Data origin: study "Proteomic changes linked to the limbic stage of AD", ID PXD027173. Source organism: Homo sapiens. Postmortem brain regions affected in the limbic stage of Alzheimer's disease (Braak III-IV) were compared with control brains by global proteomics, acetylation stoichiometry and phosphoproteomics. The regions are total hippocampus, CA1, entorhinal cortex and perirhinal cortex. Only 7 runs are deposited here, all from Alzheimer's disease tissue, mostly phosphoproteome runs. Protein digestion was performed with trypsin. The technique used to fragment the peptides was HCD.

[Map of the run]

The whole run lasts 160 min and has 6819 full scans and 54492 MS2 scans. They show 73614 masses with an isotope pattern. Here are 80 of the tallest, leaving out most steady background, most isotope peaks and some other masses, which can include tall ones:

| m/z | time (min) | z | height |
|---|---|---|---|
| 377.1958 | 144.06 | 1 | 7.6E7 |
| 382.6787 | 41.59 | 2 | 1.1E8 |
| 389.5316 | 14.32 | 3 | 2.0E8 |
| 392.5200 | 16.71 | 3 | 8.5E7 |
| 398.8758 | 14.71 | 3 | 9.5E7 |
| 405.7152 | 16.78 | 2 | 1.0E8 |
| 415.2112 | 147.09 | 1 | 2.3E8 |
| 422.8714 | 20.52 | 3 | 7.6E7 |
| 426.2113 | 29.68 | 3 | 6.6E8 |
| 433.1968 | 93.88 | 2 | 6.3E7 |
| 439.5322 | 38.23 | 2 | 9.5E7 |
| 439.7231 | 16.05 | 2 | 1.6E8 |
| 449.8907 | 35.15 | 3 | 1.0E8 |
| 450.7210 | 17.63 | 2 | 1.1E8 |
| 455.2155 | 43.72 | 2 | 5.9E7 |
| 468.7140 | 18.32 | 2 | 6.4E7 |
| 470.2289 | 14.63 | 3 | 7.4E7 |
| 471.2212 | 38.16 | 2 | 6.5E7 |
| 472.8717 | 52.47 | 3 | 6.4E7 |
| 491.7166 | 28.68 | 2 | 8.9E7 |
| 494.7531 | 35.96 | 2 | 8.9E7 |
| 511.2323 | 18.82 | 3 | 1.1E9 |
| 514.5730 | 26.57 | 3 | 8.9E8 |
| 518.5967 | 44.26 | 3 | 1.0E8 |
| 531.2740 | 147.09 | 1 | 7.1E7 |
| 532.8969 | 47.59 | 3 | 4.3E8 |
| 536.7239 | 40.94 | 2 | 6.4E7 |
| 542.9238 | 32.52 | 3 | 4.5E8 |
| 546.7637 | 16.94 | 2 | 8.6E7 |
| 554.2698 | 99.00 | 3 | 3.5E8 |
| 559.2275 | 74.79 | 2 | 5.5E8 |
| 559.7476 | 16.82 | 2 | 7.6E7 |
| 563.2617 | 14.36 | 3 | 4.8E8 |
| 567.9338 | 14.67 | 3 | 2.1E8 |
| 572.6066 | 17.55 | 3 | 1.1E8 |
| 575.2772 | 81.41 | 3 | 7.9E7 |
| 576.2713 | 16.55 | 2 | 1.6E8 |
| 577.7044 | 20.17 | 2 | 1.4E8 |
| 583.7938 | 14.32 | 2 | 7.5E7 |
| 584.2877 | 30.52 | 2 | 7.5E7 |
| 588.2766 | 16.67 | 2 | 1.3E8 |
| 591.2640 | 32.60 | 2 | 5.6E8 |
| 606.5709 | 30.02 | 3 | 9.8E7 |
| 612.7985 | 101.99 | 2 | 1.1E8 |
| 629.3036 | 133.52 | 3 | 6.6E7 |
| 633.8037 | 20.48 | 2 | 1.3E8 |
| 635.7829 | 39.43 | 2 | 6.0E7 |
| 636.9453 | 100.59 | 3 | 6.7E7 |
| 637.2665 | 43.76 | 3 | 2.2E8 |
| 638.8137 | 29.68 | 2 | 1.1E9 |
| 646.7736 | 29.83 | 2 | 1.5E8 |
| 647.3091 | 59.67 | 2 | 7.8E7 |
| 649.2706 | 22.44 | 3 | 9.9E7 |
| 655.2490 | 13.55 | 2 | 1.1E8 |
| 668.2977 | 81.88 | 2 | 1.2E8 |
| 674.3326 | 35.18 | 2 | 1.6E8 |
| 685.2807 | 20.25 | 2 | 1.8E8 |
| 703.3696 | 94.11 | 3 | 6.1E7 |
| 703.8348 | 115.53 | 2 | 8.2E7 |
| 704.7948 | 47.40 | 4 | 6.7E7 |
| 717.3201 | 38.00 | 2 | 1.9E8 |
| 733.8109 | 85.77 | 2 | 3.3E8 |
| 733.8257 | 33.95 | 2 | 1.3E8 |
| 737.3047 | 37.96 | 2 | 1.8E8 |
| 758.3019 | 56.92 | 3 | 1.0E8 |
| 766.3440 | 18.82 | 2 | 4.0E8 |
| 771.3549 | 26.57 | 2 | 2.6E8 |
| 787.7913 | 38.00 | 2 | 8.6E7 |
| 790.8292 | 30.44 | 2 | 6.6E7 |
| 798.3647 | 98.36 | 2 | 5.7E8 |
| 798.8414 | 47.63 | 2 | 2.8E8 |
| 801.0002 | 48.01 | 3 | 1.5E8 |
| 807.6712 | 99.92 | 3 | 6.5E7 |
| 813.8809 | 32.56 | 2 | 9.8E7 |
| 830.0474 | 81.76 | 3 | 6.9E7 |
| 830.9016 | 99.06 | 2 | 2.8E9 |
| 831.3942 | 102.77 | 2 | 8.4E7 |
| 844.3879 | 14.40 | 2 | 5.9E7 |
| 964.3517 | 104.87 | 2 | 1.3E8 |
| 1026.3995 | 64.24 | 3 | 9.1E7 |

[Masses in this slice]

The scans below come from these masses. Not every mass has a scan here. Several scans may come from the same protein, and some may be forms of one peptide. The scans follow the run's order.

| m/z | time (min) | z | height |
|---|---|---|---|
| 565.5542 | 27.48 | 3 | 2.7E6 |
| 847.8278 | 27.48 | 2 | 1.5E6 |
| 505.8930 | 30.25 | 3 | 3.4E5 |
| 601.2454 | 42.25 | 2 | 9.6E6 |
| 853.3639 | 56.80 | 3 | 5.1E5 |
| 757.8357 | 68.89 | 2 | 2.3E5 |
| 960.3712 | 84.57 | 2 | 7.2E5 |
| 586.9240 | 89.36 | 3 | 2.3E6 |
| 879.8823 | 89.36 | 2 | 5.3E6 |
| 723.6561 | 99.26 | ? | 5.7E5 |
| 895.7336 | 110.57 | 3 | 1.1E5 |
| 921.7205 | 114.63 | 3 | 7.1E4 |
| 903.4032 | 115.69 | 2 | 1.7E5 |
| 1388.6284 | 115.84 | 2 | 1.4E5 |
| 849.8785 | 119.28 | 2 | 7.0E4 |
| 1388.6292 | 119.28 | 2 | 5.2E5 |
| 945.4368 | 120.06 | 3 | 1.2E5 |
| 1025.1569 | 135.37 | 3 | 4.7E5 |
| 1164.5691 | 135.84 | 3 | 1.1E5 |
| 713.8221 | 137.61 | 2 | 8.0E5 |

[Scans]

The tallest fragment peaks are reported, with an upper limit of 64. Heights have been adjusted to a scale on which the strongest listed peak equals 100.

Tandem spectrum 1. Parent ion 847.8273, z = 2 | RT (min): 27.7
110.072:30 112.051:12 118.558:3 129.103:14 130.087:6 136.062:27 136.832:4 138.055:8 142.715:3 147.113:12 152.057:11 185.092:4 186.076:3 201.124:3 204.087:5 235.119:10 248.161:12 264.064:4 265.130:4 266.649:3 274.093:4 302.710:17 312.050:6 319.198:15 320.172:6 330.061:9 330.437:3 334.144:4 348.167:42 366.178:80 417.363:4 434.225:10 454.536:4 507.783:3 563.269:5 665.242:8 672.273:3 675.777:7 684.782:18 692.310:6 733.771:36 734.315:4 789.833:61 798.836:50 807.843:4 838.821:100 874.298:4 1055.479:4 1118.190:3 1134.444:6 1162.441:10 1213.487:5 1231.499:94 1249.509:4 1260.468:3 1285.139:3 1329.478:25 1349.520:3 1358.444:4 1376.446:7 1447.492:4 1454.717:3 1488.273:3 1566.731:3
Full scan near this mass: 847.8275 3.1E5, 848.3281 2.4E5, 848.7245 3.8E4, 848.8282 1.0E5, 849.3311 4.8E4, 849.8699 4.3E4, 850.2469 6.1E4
Sequence: EVHPS[Phospho]DEEEEDATK (secure, 99%)
Fragment matches:
- y1, 147.113
- y2, 248.161
- y3, 319.198
- y4, 434.225
- y5, 563.269
- y6, 692.310
- y11, 1329.478
- y11++, 665.242
- y12++, 733.771
- b3, 366.178
- b7, 874.298
- b11, 1376.446
- b12, 1447.492
- y1-H2O, 129.103
- y1-NH3, 130.087
- y10-H3PO4, 1134.444
- y11-H3PO4, 1231.499
- y12-H3PO4++, 684.782
- y13-H3PO4++, 734.315
- b3-H2O, 348.167
- b11-H2O, 1358.444
- b12-H3PO4, 1349.520
- a2, 201.124
- precursor-H3PO4++, 798.836
- precursor-H2O++, 838.821
- int(HP), 235.119
- imm H, 110.072

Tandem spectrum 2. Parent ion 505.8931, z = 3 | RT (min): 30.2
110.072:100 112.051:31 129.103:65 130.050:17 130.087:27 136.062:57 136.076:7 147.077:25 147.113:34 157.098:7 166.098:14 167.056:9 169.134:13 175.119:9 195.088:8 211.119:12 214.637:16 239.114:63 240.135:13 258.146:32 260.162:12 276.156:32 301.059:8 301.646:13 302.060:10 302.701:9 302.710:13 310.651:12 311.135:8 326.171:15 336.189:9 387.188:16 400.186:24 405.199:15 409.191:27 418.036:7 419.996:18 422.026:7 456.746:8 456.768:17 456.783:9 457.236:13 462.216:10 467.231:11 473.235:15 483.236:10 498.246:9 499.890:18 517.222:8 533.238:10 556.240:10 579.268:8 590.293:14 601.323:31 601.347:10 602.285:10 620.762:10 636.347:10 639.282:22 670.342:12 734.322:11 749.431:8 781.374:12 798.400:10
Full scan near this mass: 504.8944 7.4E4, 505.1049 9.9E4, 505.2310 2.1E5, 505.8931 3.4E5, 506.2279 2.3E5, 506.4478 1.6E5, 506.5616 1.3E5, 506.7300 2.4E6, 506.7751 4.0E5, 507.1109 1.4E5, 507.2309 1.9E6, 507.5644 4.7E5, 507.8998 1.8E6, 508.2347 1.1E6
Sequence: HTPFHQS[Phospho]PVEEK (secure, 99%)
Fragment matches:
- y1, 147.113
- y2, 276.156
- y3, 405.199
- y5, 601.323
- y8++, 517.222
- y10++, 639.282
- b2, 239.114
- b4, 483.236
- b5++, 310.651
- b9++, 556.240
- b10++, 620.762
- y1-H2O, 129.103
- y1-NH3, 130.087
- y2-H2O, 258.146
- y3-H2O, 387.188
- y6-H3PO4, 670.342
- y7-H3PO4, 798.400
- y10-H3PO4++, 590.293
- b5-H2O, 602.285
- b5-H2O++, 301.646
- b7-H3PO4++, 409.191
- a2, 211.119
- precursor-H3PO4+++, 473.235
- precursor-H2O+++, 499.890
- int(PVE), 326.171
- imm H, 110.072

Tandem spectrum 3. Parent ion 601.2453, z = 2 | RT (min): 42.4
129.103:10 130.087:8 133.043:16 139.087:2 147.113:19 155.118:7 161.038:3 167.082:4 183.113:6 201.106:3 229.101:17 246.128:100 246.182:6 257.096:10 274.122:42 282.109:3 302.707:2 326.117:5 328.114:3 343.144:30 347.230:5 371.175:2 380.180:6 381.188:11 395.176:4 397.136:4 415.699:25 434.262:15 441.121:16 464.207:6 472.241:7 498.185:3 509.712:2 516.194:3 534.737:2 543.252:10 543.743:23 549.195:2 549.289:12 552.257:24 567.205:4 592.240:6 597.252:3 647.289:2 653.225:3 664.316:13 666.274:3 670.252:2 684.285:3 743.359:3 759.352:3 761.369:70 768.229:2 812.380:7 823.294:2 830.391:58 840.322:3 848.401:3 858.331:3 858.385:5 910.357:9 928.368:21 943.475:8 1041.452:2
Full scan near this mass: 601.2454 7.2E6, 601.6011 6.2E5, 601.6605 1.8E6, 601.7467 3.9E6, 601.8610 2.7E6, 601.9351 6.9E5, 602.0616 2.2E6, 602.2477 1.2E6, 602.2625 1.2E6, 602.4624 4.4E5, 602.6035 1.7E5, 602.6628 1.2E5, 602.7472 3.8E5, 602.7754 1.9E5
Sequence: C[Carbamidomethyl]LS[Phospho]PDDSTVK (secure, 99%)
Fragment matches:
- y1, 147.113
- y2, 246.182
- y3, 347.230
- y4, 434.262
- y5, 549.289
- y6, 664.316
- y7, 761.369
- y7++, 381.188
- y8, 928.368
- y9, 1041.452
- b2, 274.122
- b3, 441.121
- b6, 768.229
- y1-H2O, 129.103
- y1-NH3, 130.087
- y6-NH3, 647.289
- y7-H2O, 743.359
- y8-H3PO4, 830.391
- y8-H2O, 910.357
- y8-H3PO4++, 415.699
- y9-H3PO4, 943.475
- y9-H3PO4++, 472.241
- b3-H3PO4, 343.144
- b6-H3PO4, 670.252
- b8-H3PO4, 858.331
- a1, 133.043
- a2, 246.128
- precursor-H3PO4++, 552.257
- precursor-H2O++, 592.240
- int(PDD), 328.114
- int(PDDST), 516.194

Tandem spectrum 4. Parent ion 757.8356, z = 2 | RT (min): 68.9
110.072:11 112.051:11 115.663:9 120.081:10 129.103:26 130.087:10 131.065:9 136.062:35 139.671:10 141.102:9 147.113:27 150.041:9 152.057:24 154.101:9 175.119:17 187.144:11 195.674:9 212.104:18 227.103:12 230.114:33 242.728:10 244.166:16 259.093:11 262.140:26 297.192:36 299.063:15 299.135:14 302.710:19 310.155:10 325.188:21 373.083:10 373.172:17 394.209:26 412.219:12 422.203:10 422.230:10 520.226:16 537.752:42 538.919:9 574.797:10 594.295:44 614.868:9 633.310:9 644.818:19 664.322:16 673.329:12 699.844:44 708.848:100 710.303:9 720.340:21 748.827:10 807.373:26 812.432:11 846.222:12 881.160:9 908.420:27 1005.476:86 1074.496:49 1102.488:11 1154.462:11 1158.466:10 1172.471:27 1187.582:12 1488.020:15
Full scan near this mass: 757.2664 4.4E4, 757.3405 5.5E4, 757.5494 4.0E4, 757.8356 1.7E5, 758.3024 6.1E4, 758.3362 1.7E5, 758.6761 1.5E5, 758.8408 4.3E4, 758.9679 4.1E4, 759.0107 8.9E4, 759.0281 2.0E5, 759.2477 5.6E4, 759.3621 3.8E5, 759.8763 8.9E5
Sequence: AGTIS[Phospho]PTSSLEEDK (secure, 99%)
Fragment matches:
- y1, 147.113
- y2, 262.140
- y4, 520.226
- y5, 633.310
- y6, 720.340
- y7, 807.373
- y8, 908.420
- y9, 1005.476
- y10, 1172.471
- b3, 230.114
- y1-H2O, 129.103
- y1-NH3, 130.087
- y3-H2O, 373.172
- y10-H3PO4, 1074.496
- y10-H2O, 1154.462
- y10-H3PO4++, 537.752
- y11-H3PO4, 1187.582
- y11-H3PO4++, 594.295
- y12-H3PO4++, 644.818
- y13-H3PO4++, 673.329
- b3-H2O, 212.104
- b4-H2O, 325.188
- b5-H3PO4, 412.219
- precursor-H3PO4++, 708.848
- precursor-H2O++, 748.827
- int(EE), 259.093

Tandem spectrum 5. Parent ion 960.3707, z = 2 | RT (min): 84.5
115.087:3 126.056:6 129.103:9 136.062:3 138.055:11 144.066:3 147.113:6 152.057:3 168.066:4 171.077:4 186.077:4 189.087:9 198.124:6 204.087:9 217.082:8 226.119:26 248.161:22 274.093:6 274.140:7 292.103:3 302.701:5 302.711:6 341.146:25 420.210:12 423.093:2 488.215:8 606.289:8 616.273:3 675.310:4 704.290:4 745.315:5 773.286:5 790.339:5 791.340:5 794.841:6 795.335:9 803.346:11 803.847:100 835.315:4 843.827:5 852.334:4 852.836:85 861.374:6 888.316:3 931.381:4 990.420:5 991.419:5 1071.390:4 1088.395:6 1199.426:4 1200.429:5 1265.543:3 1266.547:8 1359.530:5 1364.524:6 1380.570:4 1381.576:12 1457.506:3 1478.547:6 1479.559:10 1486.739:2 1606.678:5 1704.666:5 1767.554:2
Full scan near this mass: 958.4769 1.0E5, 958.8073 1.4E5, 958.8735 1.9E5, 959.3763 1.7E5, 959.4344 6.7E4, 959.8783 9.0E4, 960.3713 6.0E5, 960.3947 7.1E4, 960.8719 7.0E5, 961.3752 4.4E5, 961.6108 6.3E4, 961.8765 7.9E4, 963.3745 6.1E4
Sequence: SEPQDFQEADS[Phospho]WGDTK (secure, 99%)
Fragment matches:
- y1, 147.113
- y2, 248.161
- y4, 420.210
- y5, 606.289
- y6, 773.286
- y7, 888.316
- y9, 1088.395
- y12, 1478.547
- y14++, 852.334
- b2, 217.082
- b6, 704.290
- y1-H2O, 129.103
- y6-H3PO4, 675.310
- y7-H3PO4, 790.339
- y8-H3PO4, 861.374
- y9-H3PO4, 990.420
- y10-NH3, 1199.426
- y11-H3PO4, 1265.543
- y12-H3PO4, 1380.570
- y14-H3PO4++, 803.346
- y14-NH3++, 843.827
- a2, 189.087
- int(PQD), 341.146
- int(PQDF), 488.215
- int(PQDFQ), 616.273
- int(PQDFQE), 745.315
- y9-H3PO4 iso1, 991.419
- y10-NH3 iso1, 1200.429

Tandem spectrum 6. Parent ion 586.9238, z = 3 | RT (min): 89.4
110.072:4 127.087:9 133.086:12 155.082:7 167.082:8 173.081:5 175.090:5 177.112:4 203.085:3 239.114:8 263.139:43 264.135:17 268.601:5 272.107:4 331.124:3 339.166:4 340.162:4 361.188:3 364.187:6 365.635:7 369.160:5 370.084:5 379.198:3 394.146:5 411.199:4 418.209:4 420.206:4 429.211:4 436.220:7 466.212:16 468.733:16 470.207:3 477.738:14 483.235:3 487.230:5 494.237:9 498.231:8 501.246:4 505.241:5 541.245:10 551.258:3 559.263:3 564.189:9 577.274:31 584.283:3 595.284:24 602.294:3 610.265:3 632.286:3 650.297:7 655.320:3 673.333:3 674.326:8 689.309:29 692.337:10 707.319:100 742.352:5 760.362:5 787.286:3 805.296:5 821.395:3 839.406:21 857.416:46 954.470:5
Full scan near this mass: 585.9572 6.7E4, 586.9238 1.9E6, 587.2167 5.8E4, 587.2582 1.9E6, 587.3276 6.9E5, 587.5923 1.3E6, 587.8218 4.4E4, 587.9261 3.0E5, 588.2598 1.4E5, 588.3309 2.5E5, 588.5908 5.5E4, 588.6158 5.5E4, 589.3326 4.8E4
Sequence: MAS[Phospho]PPPSGPPSATHTPF (secure, 99%)
Fragment matches:
- y2, 263.139
- y3, 364.187
- y4, 501.246
- y5, 602.294
- y6, 673.333
- y7, 760.362
- y8, 857.416
- y8++, 429.211
- y9, 954.470
- y9++, 477.738
- b2, 203.085
- b3, 370.084
- b5, 564.189
- b8, 805.296
- y4-H2O, 483.235
- y5-H2O, 584.283
- y6-H2O, 655.320
- y7-H2O, 742.352
- y8-H2O, 839.406
- y8-H2O++, 420.206
- y9-H2O++, 468.733
- b3-H3PO4, 272.107
- b4-H3PO4, 369.160
- b5-H3PO4, 466.212
- b7-H3PO4, 650.297
- b8-H3PO4, 707.319
- b8-H2O, 787.286
- a2, 175.090
- int(GP-CO), 127.087
- int(GP), 155.082
- int(TH), 239.114
- int(PPSG), 339.166
- int(THT), 340.162
- int(PPPS), 379.198
- int(ATHT), 411.199
- int(PPPSG), 436.220
- int(PSATH), 494.237
- int(PSATHT), 595.284
- imm H, 110.072

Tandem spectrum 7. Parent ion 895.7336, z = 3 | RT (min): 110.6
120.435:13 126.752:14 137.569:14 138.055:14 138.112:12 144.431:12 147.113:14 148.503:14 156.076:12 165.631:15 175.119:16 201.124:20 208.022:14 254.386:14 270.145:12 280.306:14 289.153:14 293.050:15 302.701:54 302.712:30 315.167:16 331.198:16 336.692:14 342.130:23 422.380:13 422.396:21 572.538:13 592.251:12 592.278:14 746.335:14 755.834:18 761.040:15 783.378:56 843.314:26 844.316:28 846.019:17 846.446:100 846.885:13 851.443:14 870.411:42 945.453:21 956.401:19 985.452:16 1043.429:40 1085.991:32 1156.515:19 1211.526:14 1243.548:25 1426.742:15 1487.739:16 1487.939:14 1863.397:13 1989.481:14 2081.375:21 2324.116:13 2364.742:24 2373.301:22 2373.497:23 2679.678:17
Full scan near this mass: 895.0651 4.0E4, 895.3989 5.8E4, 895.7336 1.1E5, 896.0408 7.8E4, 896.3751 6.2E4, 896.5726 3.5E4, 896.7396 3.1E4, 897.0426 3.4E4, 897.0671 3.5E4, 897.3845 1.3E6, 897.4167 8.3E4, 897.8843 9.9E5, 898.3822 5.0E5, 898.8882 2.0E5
Sequence: DRWPEVSPEDTQSLSLSEES[Phospho]PSK selected as M+2 (probable, 85%); DRWPEVSPEDTQSLSLS[Phospho]EESPSK selected as M+2 (outside chance, 5%)
Fragment matches (first sequence):
- y1, 147.113
- y3, 331.198
- y7, 843.314
- y8, 956.401
- y9, 1043.429
- y10, 1156.515
- y11, 1243.548
- b6, 783.378
- b7, 870.411
- b10, 1211.526
- y9-H3PO4, 945.453
- b13-NH3++, 755.834
- int(PED), 342.130
- y7 iso1, 844.316

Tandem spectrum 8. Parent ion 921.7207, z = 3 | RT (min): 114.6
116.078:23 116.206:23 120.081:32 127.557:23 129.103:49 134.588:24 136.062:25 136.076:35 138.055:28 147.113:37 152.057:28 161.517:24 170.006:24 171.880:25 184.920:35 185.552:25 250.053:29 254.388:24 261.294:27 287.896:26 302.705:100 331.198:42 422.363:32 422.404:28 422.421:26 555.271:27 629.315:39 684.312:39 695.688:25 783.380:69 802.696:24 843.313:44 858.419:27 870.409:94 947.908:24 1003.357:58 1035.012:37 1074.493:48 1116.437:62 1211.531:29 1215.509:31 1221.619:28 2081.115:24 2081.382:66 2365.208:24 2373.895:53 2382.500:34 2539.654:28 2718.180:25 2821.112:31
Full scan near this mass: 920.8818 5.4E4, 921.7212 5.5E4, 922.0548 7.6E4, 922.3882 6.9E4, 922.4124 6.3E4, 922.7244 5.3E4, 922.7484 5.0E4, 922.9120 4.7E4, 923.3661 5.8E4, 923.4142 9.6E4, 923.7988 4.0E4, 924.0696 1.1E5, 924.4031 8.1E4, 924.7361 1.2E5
Sequence: DRWPEVSPEDTQS[Phospho]LSLSEES[Phospho]PSK (uncertain, 40%); DRWPEVSPEDTQSLS[Phospho]LSEES[Phospho]PSK (outside chance, 35%); DRWPEVSPEDT[Phospho]QSLSLSEES[Phospho]PSK (outside chance, 10%)
Fragment matches (first sequence):
- y1, 147.113
- y3, 331.198
- y7, 843.313
- b4, 555.271
- b5, 684.312
- b6, 783.380
- b7, 870.409
- b10, 1211.531
- y1-H2O, 129.103
- y8-H3PO4, 858.419

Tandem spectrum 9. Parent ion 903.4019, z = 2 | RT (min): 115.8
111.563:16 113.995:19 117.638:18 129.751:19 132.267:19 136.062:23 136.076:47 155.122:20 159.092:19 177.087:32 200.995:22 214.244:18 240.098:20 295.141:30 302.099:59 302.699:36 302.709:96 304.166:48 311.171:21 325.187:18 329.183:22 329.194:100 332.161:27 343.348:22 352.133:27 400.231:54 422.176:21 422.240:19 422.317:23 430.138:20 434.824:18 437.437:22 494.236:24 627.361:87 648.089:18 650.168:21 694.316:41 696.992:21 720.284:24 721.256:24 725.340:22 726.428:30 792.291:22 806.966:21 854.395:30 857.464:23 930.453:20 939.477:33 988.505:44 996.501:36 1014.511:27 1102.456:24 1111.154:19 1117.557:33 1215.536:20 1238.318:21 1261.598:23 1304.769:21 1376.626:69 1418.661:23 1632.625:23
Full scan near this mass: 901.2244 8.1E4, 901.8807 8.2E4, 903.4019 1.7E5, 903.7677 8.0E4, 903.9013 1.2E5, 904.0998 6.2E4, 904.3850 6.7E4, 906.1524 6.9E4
Sequence: S[Phospho]PQAQEAPVNIDEGLTG (secure, 99%)
Fragment matches:
- y2, 177.087
- y10, 1014.511
- b6, 721.256
- b7, 792.291
- b10, 1102.456
- b11, 1215.536
- y4-H2O, 329.183
- y10-H2O, 996.501
- b3-H3PO4, 295.141
- b5-H3PO4, 494.236
- b7-H3PO4, 694.316
- b11-H3PO4, 1117.557
- b14-H3PO4, 1418.661

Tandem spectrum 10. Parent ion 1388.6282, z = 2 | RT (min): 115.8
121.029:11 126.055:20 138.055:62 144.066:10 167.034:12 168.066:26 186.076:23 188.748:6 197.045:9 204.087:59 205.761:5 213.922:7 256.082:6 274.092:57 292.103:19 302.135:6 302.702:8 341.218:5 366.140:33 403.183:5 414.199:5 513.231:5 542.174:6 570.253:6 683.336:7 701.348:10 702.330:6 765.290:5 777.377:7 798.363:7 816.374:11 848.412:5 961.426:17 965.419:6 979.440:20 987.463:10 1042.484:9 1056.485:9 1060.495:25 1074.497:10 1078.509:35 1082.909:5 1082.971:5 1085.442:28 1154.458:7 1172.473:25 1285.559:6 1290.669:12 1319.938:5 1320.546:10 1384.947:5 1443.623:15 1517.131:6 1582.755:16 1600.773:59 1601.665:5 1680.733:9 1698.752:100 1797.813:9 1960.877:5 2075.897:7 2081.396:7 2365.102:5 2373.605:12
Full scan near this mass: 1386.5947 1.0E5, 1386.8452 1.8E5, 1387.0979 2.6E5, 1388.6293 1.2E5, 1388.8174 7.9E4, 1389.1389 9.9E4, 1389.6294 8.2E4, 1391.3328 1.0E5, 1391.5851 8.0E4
Sequence: TEATQGLDYVPSAGTISPTSS[Phospho]LEEDK (favoured, 80%); TEATQGLDYVPSAGTISPTS[Phospho]SLEEDK (outside chance, 10%)
Fragment matches (first sequence):
- y9, 1085.442
- y10, 1172.473
- y11, 1285.559
- y13, 1443.623
- y16, 1698.752
- y17, 1797.813
- y18, 1960.877
- y19, 2075.897
- b3, 302.135
- b4, 403.183
- b7, 701.348
- b8, 816.374
- b9, 979.440
- b10, 1078.509
- y6-H3PO4, 702.330
- y9-H3PO4, 987.463
- y10-H3PO4, 1074.497
- y10-H2O, 1154.458
- y16-H3PO4, 1600.773
- y16-H2O, 1680.733
- b5-H2O, 513.231
- b6-H2O, 570.253
- b7-H2O, 683.336
- b8-H2O, 798.363
- b9-H2O, 961.426
- b10-H2O, 1060.495
- int(QGLD), 414.199

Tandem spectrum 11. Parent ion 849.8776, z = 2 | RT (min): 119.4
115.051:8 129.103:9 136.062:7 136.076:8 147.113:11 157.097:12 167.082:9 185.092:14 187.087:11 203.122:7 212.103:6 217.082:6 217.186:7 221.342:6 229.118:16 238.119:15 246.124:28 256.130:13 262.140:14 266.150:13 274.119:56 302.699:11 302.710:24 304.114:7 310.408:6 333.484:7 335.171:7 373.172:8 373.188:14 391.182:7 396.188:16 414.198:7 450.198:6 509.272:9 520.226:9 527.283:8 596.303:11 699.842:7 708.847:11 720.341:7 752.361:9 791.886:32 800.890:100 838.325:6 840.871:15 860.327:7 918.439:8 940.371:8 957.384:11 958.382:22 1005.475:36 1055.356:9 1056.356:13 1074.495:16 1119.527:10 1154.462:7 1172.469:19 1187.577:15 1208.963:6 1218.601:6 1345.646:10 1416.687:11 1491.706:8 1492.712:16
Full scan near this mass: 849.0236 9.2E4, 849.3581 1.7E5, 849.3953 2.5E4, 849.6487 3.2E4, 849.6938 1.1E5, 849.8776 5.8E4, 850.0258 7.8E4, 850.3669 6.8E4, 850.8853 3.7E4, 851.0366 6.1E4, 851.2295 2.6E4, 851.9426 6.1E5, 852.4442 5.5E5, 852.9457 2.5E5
Against scan 4, this peptide measures about 184.08 Da heavier. The peaks in common include that scan's y1, y2, y4, y6, y9 and y10. Shifted by that mass: that scan's b3 to 414.198 (b5 here).
Sequence: PSAGTIS[Phospho]PTSSLEEDK (secure, 99%)
Fragment matches:
- y1, 147.113
- y2, 262.140
- y3, 391.182
- y4, 520.226
- y6, 720.341
- y9, 1005.475
- y10, 1172.469
- b2, 185.092
- b3, 256.130
- b5, 414.198
- b6, 527.283
- y1-H2O, 129.103
- y3-H2O, 373.172
- y10-H3PO4, 1074.495
- y10-H2O, 1154.462
- y11-H3PO4, 1187.577
- y13-H3PO4, 1345.646
- y14-H3PO4, 1416.687
- y14-H3PO4++, 708.847
- y15-H3PO4++, 752.361
- b2-H2O, 167.082
- b3-H2O, 238.119
- b5-H2O, 396.188
- b6-H2O, 509.272
- b7-H3PO4, 596.303
- a2, 157.097
- precursor-H3PO4++, 800.890
- precursor-H2O++, 840.871

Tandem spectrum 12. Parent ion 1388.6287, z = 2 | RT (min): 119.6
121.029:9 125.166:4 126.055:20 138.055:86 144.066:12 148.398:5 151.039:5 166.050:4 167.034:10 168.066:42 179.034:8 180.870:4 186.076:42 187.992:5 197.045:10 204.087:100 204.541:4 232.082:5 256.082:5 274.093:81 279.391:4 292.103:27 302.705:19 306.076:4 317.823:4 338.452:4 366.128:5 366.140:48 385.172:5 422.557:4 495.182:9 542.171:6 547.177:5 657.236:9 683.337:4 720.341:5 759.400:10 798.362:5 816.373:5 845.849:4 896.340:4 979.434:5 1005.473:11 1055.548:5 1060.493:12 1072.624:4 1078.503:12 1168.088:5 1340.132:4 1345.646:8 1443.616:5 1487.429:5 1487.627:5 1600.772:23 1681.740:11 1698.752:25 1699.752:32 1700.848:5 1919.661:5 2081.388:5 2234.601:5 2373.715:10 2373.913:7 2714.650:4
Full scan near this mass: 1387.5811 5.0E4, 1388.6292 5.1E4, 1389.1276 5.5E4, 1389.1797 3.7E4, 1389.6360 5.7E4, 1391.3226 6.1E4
Sequence: TEATQGLDYVPSAGTIS[Phospho]PTSSLEEDK (uncertain, 55%)
Fragment matches:
- y6, 720.341
- y9, 1005.473
- y13, 1443.616
- y16, 1698.752
- b8, 816.373
- b9, 979.434
- b10, 1078.503
- y13-H3PO4, 1345.646
- y16-H3PO4, 1600.772
- b4-H2O, 385.172
- b7-H2O, 683.337
- b8-H2O, 798.362
- b10-H2O, 1060.493
- y16 iso1, 1699.752

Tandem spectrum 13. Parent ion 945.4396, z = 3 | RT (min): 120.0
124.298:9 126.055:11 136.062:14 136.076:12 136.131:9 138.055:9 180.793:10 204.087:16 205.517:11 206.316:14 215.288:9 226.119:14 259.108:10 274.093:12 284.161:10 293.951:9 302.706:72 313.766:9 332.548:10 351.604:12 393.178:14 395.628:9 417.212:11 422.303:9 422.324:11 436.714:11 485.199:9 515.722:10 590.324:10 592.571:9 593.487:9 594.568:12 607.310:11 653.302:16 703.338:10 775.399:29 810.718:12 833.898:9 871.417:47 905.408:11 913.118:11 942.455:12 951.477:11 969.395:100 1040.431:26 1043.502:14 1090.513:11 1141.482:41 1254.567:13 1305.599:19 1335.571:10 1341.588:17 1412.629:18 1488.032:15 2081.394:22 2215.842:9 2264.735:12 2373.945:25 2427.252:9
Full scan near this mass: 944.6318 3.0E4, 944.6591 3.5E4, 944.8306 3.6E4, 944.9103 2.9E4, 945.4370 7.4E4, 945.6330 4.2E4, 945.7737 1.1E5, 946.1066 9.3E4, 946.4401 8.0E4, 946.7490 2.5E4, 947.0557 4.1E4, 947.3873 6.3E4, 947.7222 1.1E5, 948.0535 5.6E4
Sequence: LSSFATSVAEDQSVASLTAPQTEET[Phospho]GK (uncertain, 60%); LSSFATSVAEDQSVASLTAPQT[Phospho]EETGK (outside chance, 30%)
Fragment matches (first sequence):
- y8, 969.395
- y8++, 485.199
- y9, 1040.431
- y10, 1141.482
- y11, 1254.567
- y12, 1341.588
- y13, 1412.629
- b6, 607.310
- y8-H3PO4, 871.417
- y9-H3PO4, 942.455
- y10-H3PO4, 1043.502
- b4-H2O, 417.212
- b8-H2O, 775.399
- b11-H2O, 1090.513
- b13-H2O, 1305.599
- int(PQ), 226.119
- int(SSFA), 393.178

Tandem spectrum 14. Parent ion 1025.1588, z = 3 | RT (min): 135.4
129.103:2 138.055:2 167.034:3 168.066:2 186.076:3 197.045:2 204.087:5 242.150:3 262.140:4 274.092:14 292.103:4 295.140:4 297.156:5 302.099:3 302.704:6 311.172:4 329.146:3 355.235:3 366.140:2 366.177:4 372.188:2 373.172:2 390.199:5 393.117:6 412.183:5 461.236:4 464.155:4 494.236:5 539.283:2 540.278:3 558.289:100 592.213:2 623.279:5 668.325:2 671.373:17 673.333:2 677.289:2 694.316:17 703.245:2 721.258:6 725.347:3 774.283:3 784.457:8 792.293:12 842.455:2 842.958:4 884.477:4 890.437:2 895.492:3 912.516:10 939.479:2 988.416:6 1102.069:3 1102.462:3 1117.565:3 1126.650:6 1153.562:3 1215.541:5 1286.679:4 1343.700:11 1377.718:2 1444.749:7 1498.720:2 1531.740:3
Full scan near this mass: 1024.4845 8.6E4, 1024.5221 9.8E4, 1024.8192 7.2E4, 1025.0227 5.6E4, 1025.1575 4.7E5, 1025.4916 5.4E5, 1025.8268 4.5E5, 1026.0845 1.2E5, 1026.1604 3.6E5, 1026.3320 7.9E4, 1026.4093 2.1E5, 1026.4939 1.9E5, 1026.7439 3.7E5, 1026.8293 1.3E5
Against scan 9, the neutral mass is about 1267.67 Da heavier. Recurring here: scan 9's b6, b7, b10 and b11. Moved by the same mass: scan 9's y2 to 1444.749 (y13 here).
Sequence: S[Phospho]PQAQEAPVNIDEGLTGC[Carbamidomethyl]TIQLLPAQDK (secure, 99%)
Fragment matches:
- y2, 262.140
- y3, 390.199
- y4, 461.236
- y5, 558.289
- y6, 671.373
- y7, 784.457
- y8, 912.516
- y10, 1126.650
- y11, 1286.679
- y12, 1343.700
- y13, 1444.749
- b3, 393.117
- b4, 464.155
- b5, 592.213
- b6, 721.258
- b7, 792.293
- b9, 988.416
- b10, 1102.462
- b11, 1215.541
- y1-H2O, 129.103
- y3-H2O, 372.188
- y3-NH3, 373.172
- y5-H2O, 540.278
- y8-NH3, 895.492
- b3-H3PO4, 295.140
- b4-H3PO4, 366.177
- b5-H3PO4, 494.236
- b6-H3PO4, 623.279
- b6-H2O, 703.245
- b7-H3PO4, 694.316
- b7-H2O, 774.283
- b9-H3PO4, 890.437
- b11-H3PO4, 1117.565
- b15-H3PO4, 1531.740
- int(IQ), 242.150
- int(PQA), 297.156
- int(DEG), 302.099
- int(PVN), 311.172
- int(AQE), 329.146
- int(IQL), 355.235
- int(PAQD), 412.183
- int(PVNID), 539.283
- int(PVNIDE), 668.325

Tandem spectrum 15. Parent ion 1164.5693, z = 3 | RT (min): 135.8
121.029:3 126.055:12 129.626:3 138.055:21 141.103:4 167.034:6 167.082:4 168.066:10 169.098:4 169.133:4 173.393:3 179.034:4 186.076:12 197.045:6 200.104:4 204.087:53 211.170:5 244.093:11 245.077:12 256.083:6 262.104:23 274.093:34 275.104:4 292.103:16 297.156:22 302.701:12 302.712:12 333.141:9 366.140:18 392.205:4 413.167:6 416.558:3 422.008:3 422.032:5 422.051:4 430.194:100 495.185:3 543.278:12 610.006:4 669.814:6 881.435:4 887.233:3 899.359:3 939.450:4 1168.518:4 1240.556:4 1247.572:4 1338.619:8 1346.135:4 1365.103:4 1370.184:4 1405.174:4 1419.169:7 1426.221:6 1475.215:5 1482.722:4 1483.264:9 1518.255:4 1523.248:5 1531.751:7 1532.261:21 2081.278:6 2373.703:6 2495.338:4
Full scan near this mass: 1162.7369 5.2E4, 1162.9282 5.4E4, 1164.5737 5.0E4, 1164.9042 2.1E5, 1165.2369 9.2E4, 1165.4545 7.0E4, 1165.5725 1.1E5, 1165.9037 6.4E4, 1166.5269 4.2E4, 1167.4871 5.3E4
Sequence: VPPPRS[Phospho]PQAQEAPVNIDEGLTGC[Carbamidomethyl]TIQLLPAQD (probable, 90%)
Fragment matches:
- y2, 262.104
- y3, 333.141
- y4, 430.194
- y5, 543.278
- b8, 939.450
- b12, 1338.619
- b12++, 669.814
- b16++, 881.435
- b23++, 1247.572
- b27++, 1475.215
- b28++, 1531.751
- y2-H2O, 244.093
- y2-NH3, 245.077
- y4-NH3, 413.167
- b25-NH3++, 1346.135
- b27-H3PO4++, 1426.221
- b28-NH3++, 1523.248
- a2, 169.133
- int(PQA), 297.156
- b28++ iso1, 1532.261

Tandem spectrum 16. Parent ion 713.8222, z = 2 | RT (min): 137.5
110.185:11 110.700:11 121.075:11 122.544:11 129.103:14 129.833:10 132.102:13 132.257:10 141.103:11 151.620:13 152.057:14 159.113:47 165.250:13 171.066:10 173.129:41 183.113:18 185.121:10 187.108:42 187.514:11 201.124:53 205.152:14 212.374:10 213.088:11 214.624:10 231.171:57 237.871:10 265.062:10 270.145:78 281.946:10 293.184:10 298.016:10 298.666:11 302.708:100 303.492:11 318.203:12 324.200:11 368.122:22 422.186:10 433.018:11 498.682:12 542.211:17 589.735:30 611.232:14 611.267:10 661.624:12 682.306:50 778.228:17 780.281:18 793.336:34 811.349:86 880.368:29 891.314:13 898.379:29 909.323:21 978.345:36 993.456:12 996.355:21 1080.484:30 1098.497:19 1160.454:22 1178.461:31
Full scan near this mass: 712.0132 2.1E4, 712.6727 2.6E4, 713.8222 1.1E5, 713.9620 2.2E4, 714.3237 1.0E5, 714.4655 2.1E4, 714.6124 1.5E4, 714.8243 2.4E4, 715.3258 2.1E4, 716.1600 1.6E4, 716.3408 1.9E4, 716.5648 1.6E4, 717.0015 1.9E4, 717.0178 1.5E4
Sequence: SLS[Phospho]PEDAESLSVL (probable, 90%); S[Phospho]LSPEDAESLSVL (outside chance, 5%)
Fragment matches (first sequence):
- y1, 132.102
- y2, 231.171
- y3, 318.203
- b2, 201.124
- b3, 368.122
- b7, 780.281
- b8, 909.323
- b9, 996.355
- b2-H2O, 183.113
- b3-H3PO4, 270.145
- b6-H3PO4, 611.267
- b7-H3PO4, 682.306
- b8-H3PO4, 811.349
- b8-H2O, 891.314
- b9-H3PO4, 898.379
- b9-H2O, 978.345
- b11-H3PO4, 1098.497
- b11-H2O, 1178.461
- a2, 173.129
- int(SV-CO), 159.113
- int(SV), 187.108
- int(PEDAE), 542.211

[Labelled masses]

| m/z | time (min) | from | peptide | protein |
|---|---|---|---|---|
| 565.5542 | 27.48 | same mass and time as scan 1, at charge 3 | EVHPS[Phospho]DEEEEDATK | MAP1A |
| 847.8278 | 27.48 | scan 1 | EVHPS[Phospho]DEEEEDATK | MAP1A |
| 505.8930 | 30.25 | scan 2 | HTPFHQS[Phospho]PVEEK | MAP1A |
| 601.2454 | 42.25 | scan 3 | C[Carbamidomethyl]LS[Phospho]PDDSTVK | MAP1A |
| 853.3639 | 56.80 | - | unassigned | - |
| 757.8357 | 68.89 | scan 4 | AGTIS[Phospho]PTSSLEEDK | MAP1A |
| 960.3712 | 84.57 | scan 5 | SEPQDFQEADS[Phospho]WGDTK | MAP1A |
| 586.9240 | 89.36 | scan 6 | MAS[Phospho]PPPSGPPSATHTPF | MAP1A |
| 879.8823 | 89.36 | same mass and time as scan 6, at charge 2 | MAS[Phospho]PPPSGPPSATHTPF | MAP1A |
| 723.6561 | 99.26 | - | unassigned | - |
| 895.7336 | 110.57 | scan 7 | DRWPEVSPEDTQSLSLSEES[Phospho]PSK selected as M+2 (site uncertain) | MAP1A |
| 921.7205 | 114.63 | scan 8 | DRWPEVSPEDTQS[Phospho]LSLSEES[Phospho]PSK (site uncertain) | MAP1A |
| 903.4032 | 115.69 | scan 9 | S[Phospho]PQAQEAPVNIDEGLTG | MAP1A |
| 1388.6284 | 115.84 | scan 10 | TEATQGLDYVPSAGTISPTSS[Phospho]LEEDK (site uncertain) | MAP1A |
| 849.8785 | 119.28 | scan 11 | PSAGTIS[Phospho]PTSSLEEDK | MAP1A |
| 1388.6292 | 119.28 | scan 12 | TEATQGLDYVPSAGTIS[Phospho]PTSSLEEDK (uncertain) | MAP1A, if the peptide is right |
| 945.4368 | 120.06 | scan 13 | LSSFATSVAEDQSVASLTAPQTEET[Phospho]GK (site uncertain) | MAP1A |
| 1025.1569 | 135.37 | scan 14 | S[Phospho]PQAQEAPVNIDEGLTGC[Carbamidomethyl]TIQLLPAQDK | MAP1A |
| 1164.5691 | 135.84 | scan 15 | VPPPRS[Phospho]PQAQEAPVNIDEGLTGC[Carbamidomethyl]TIQLLPAQD | MAP1A |
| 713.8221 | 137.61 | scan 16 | SLS[Phospho]PEDAESLSVL (site uncertain) | MAP1A |

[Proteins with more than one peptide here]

- Scans 1, 2, 3, 4, 5, 6, 7, 8, 9, 10, 11, 13, 14, 15 and 16: 14 peptides of Microtubule-associated protein 1A (MAP1A, P78559). These scans cover residues 663-676, 838-864, 880-905, 984-1034, 1064-1096, 1144-1156 and 1184-1206 of its 2803 residues. Scan 12 may belong here too.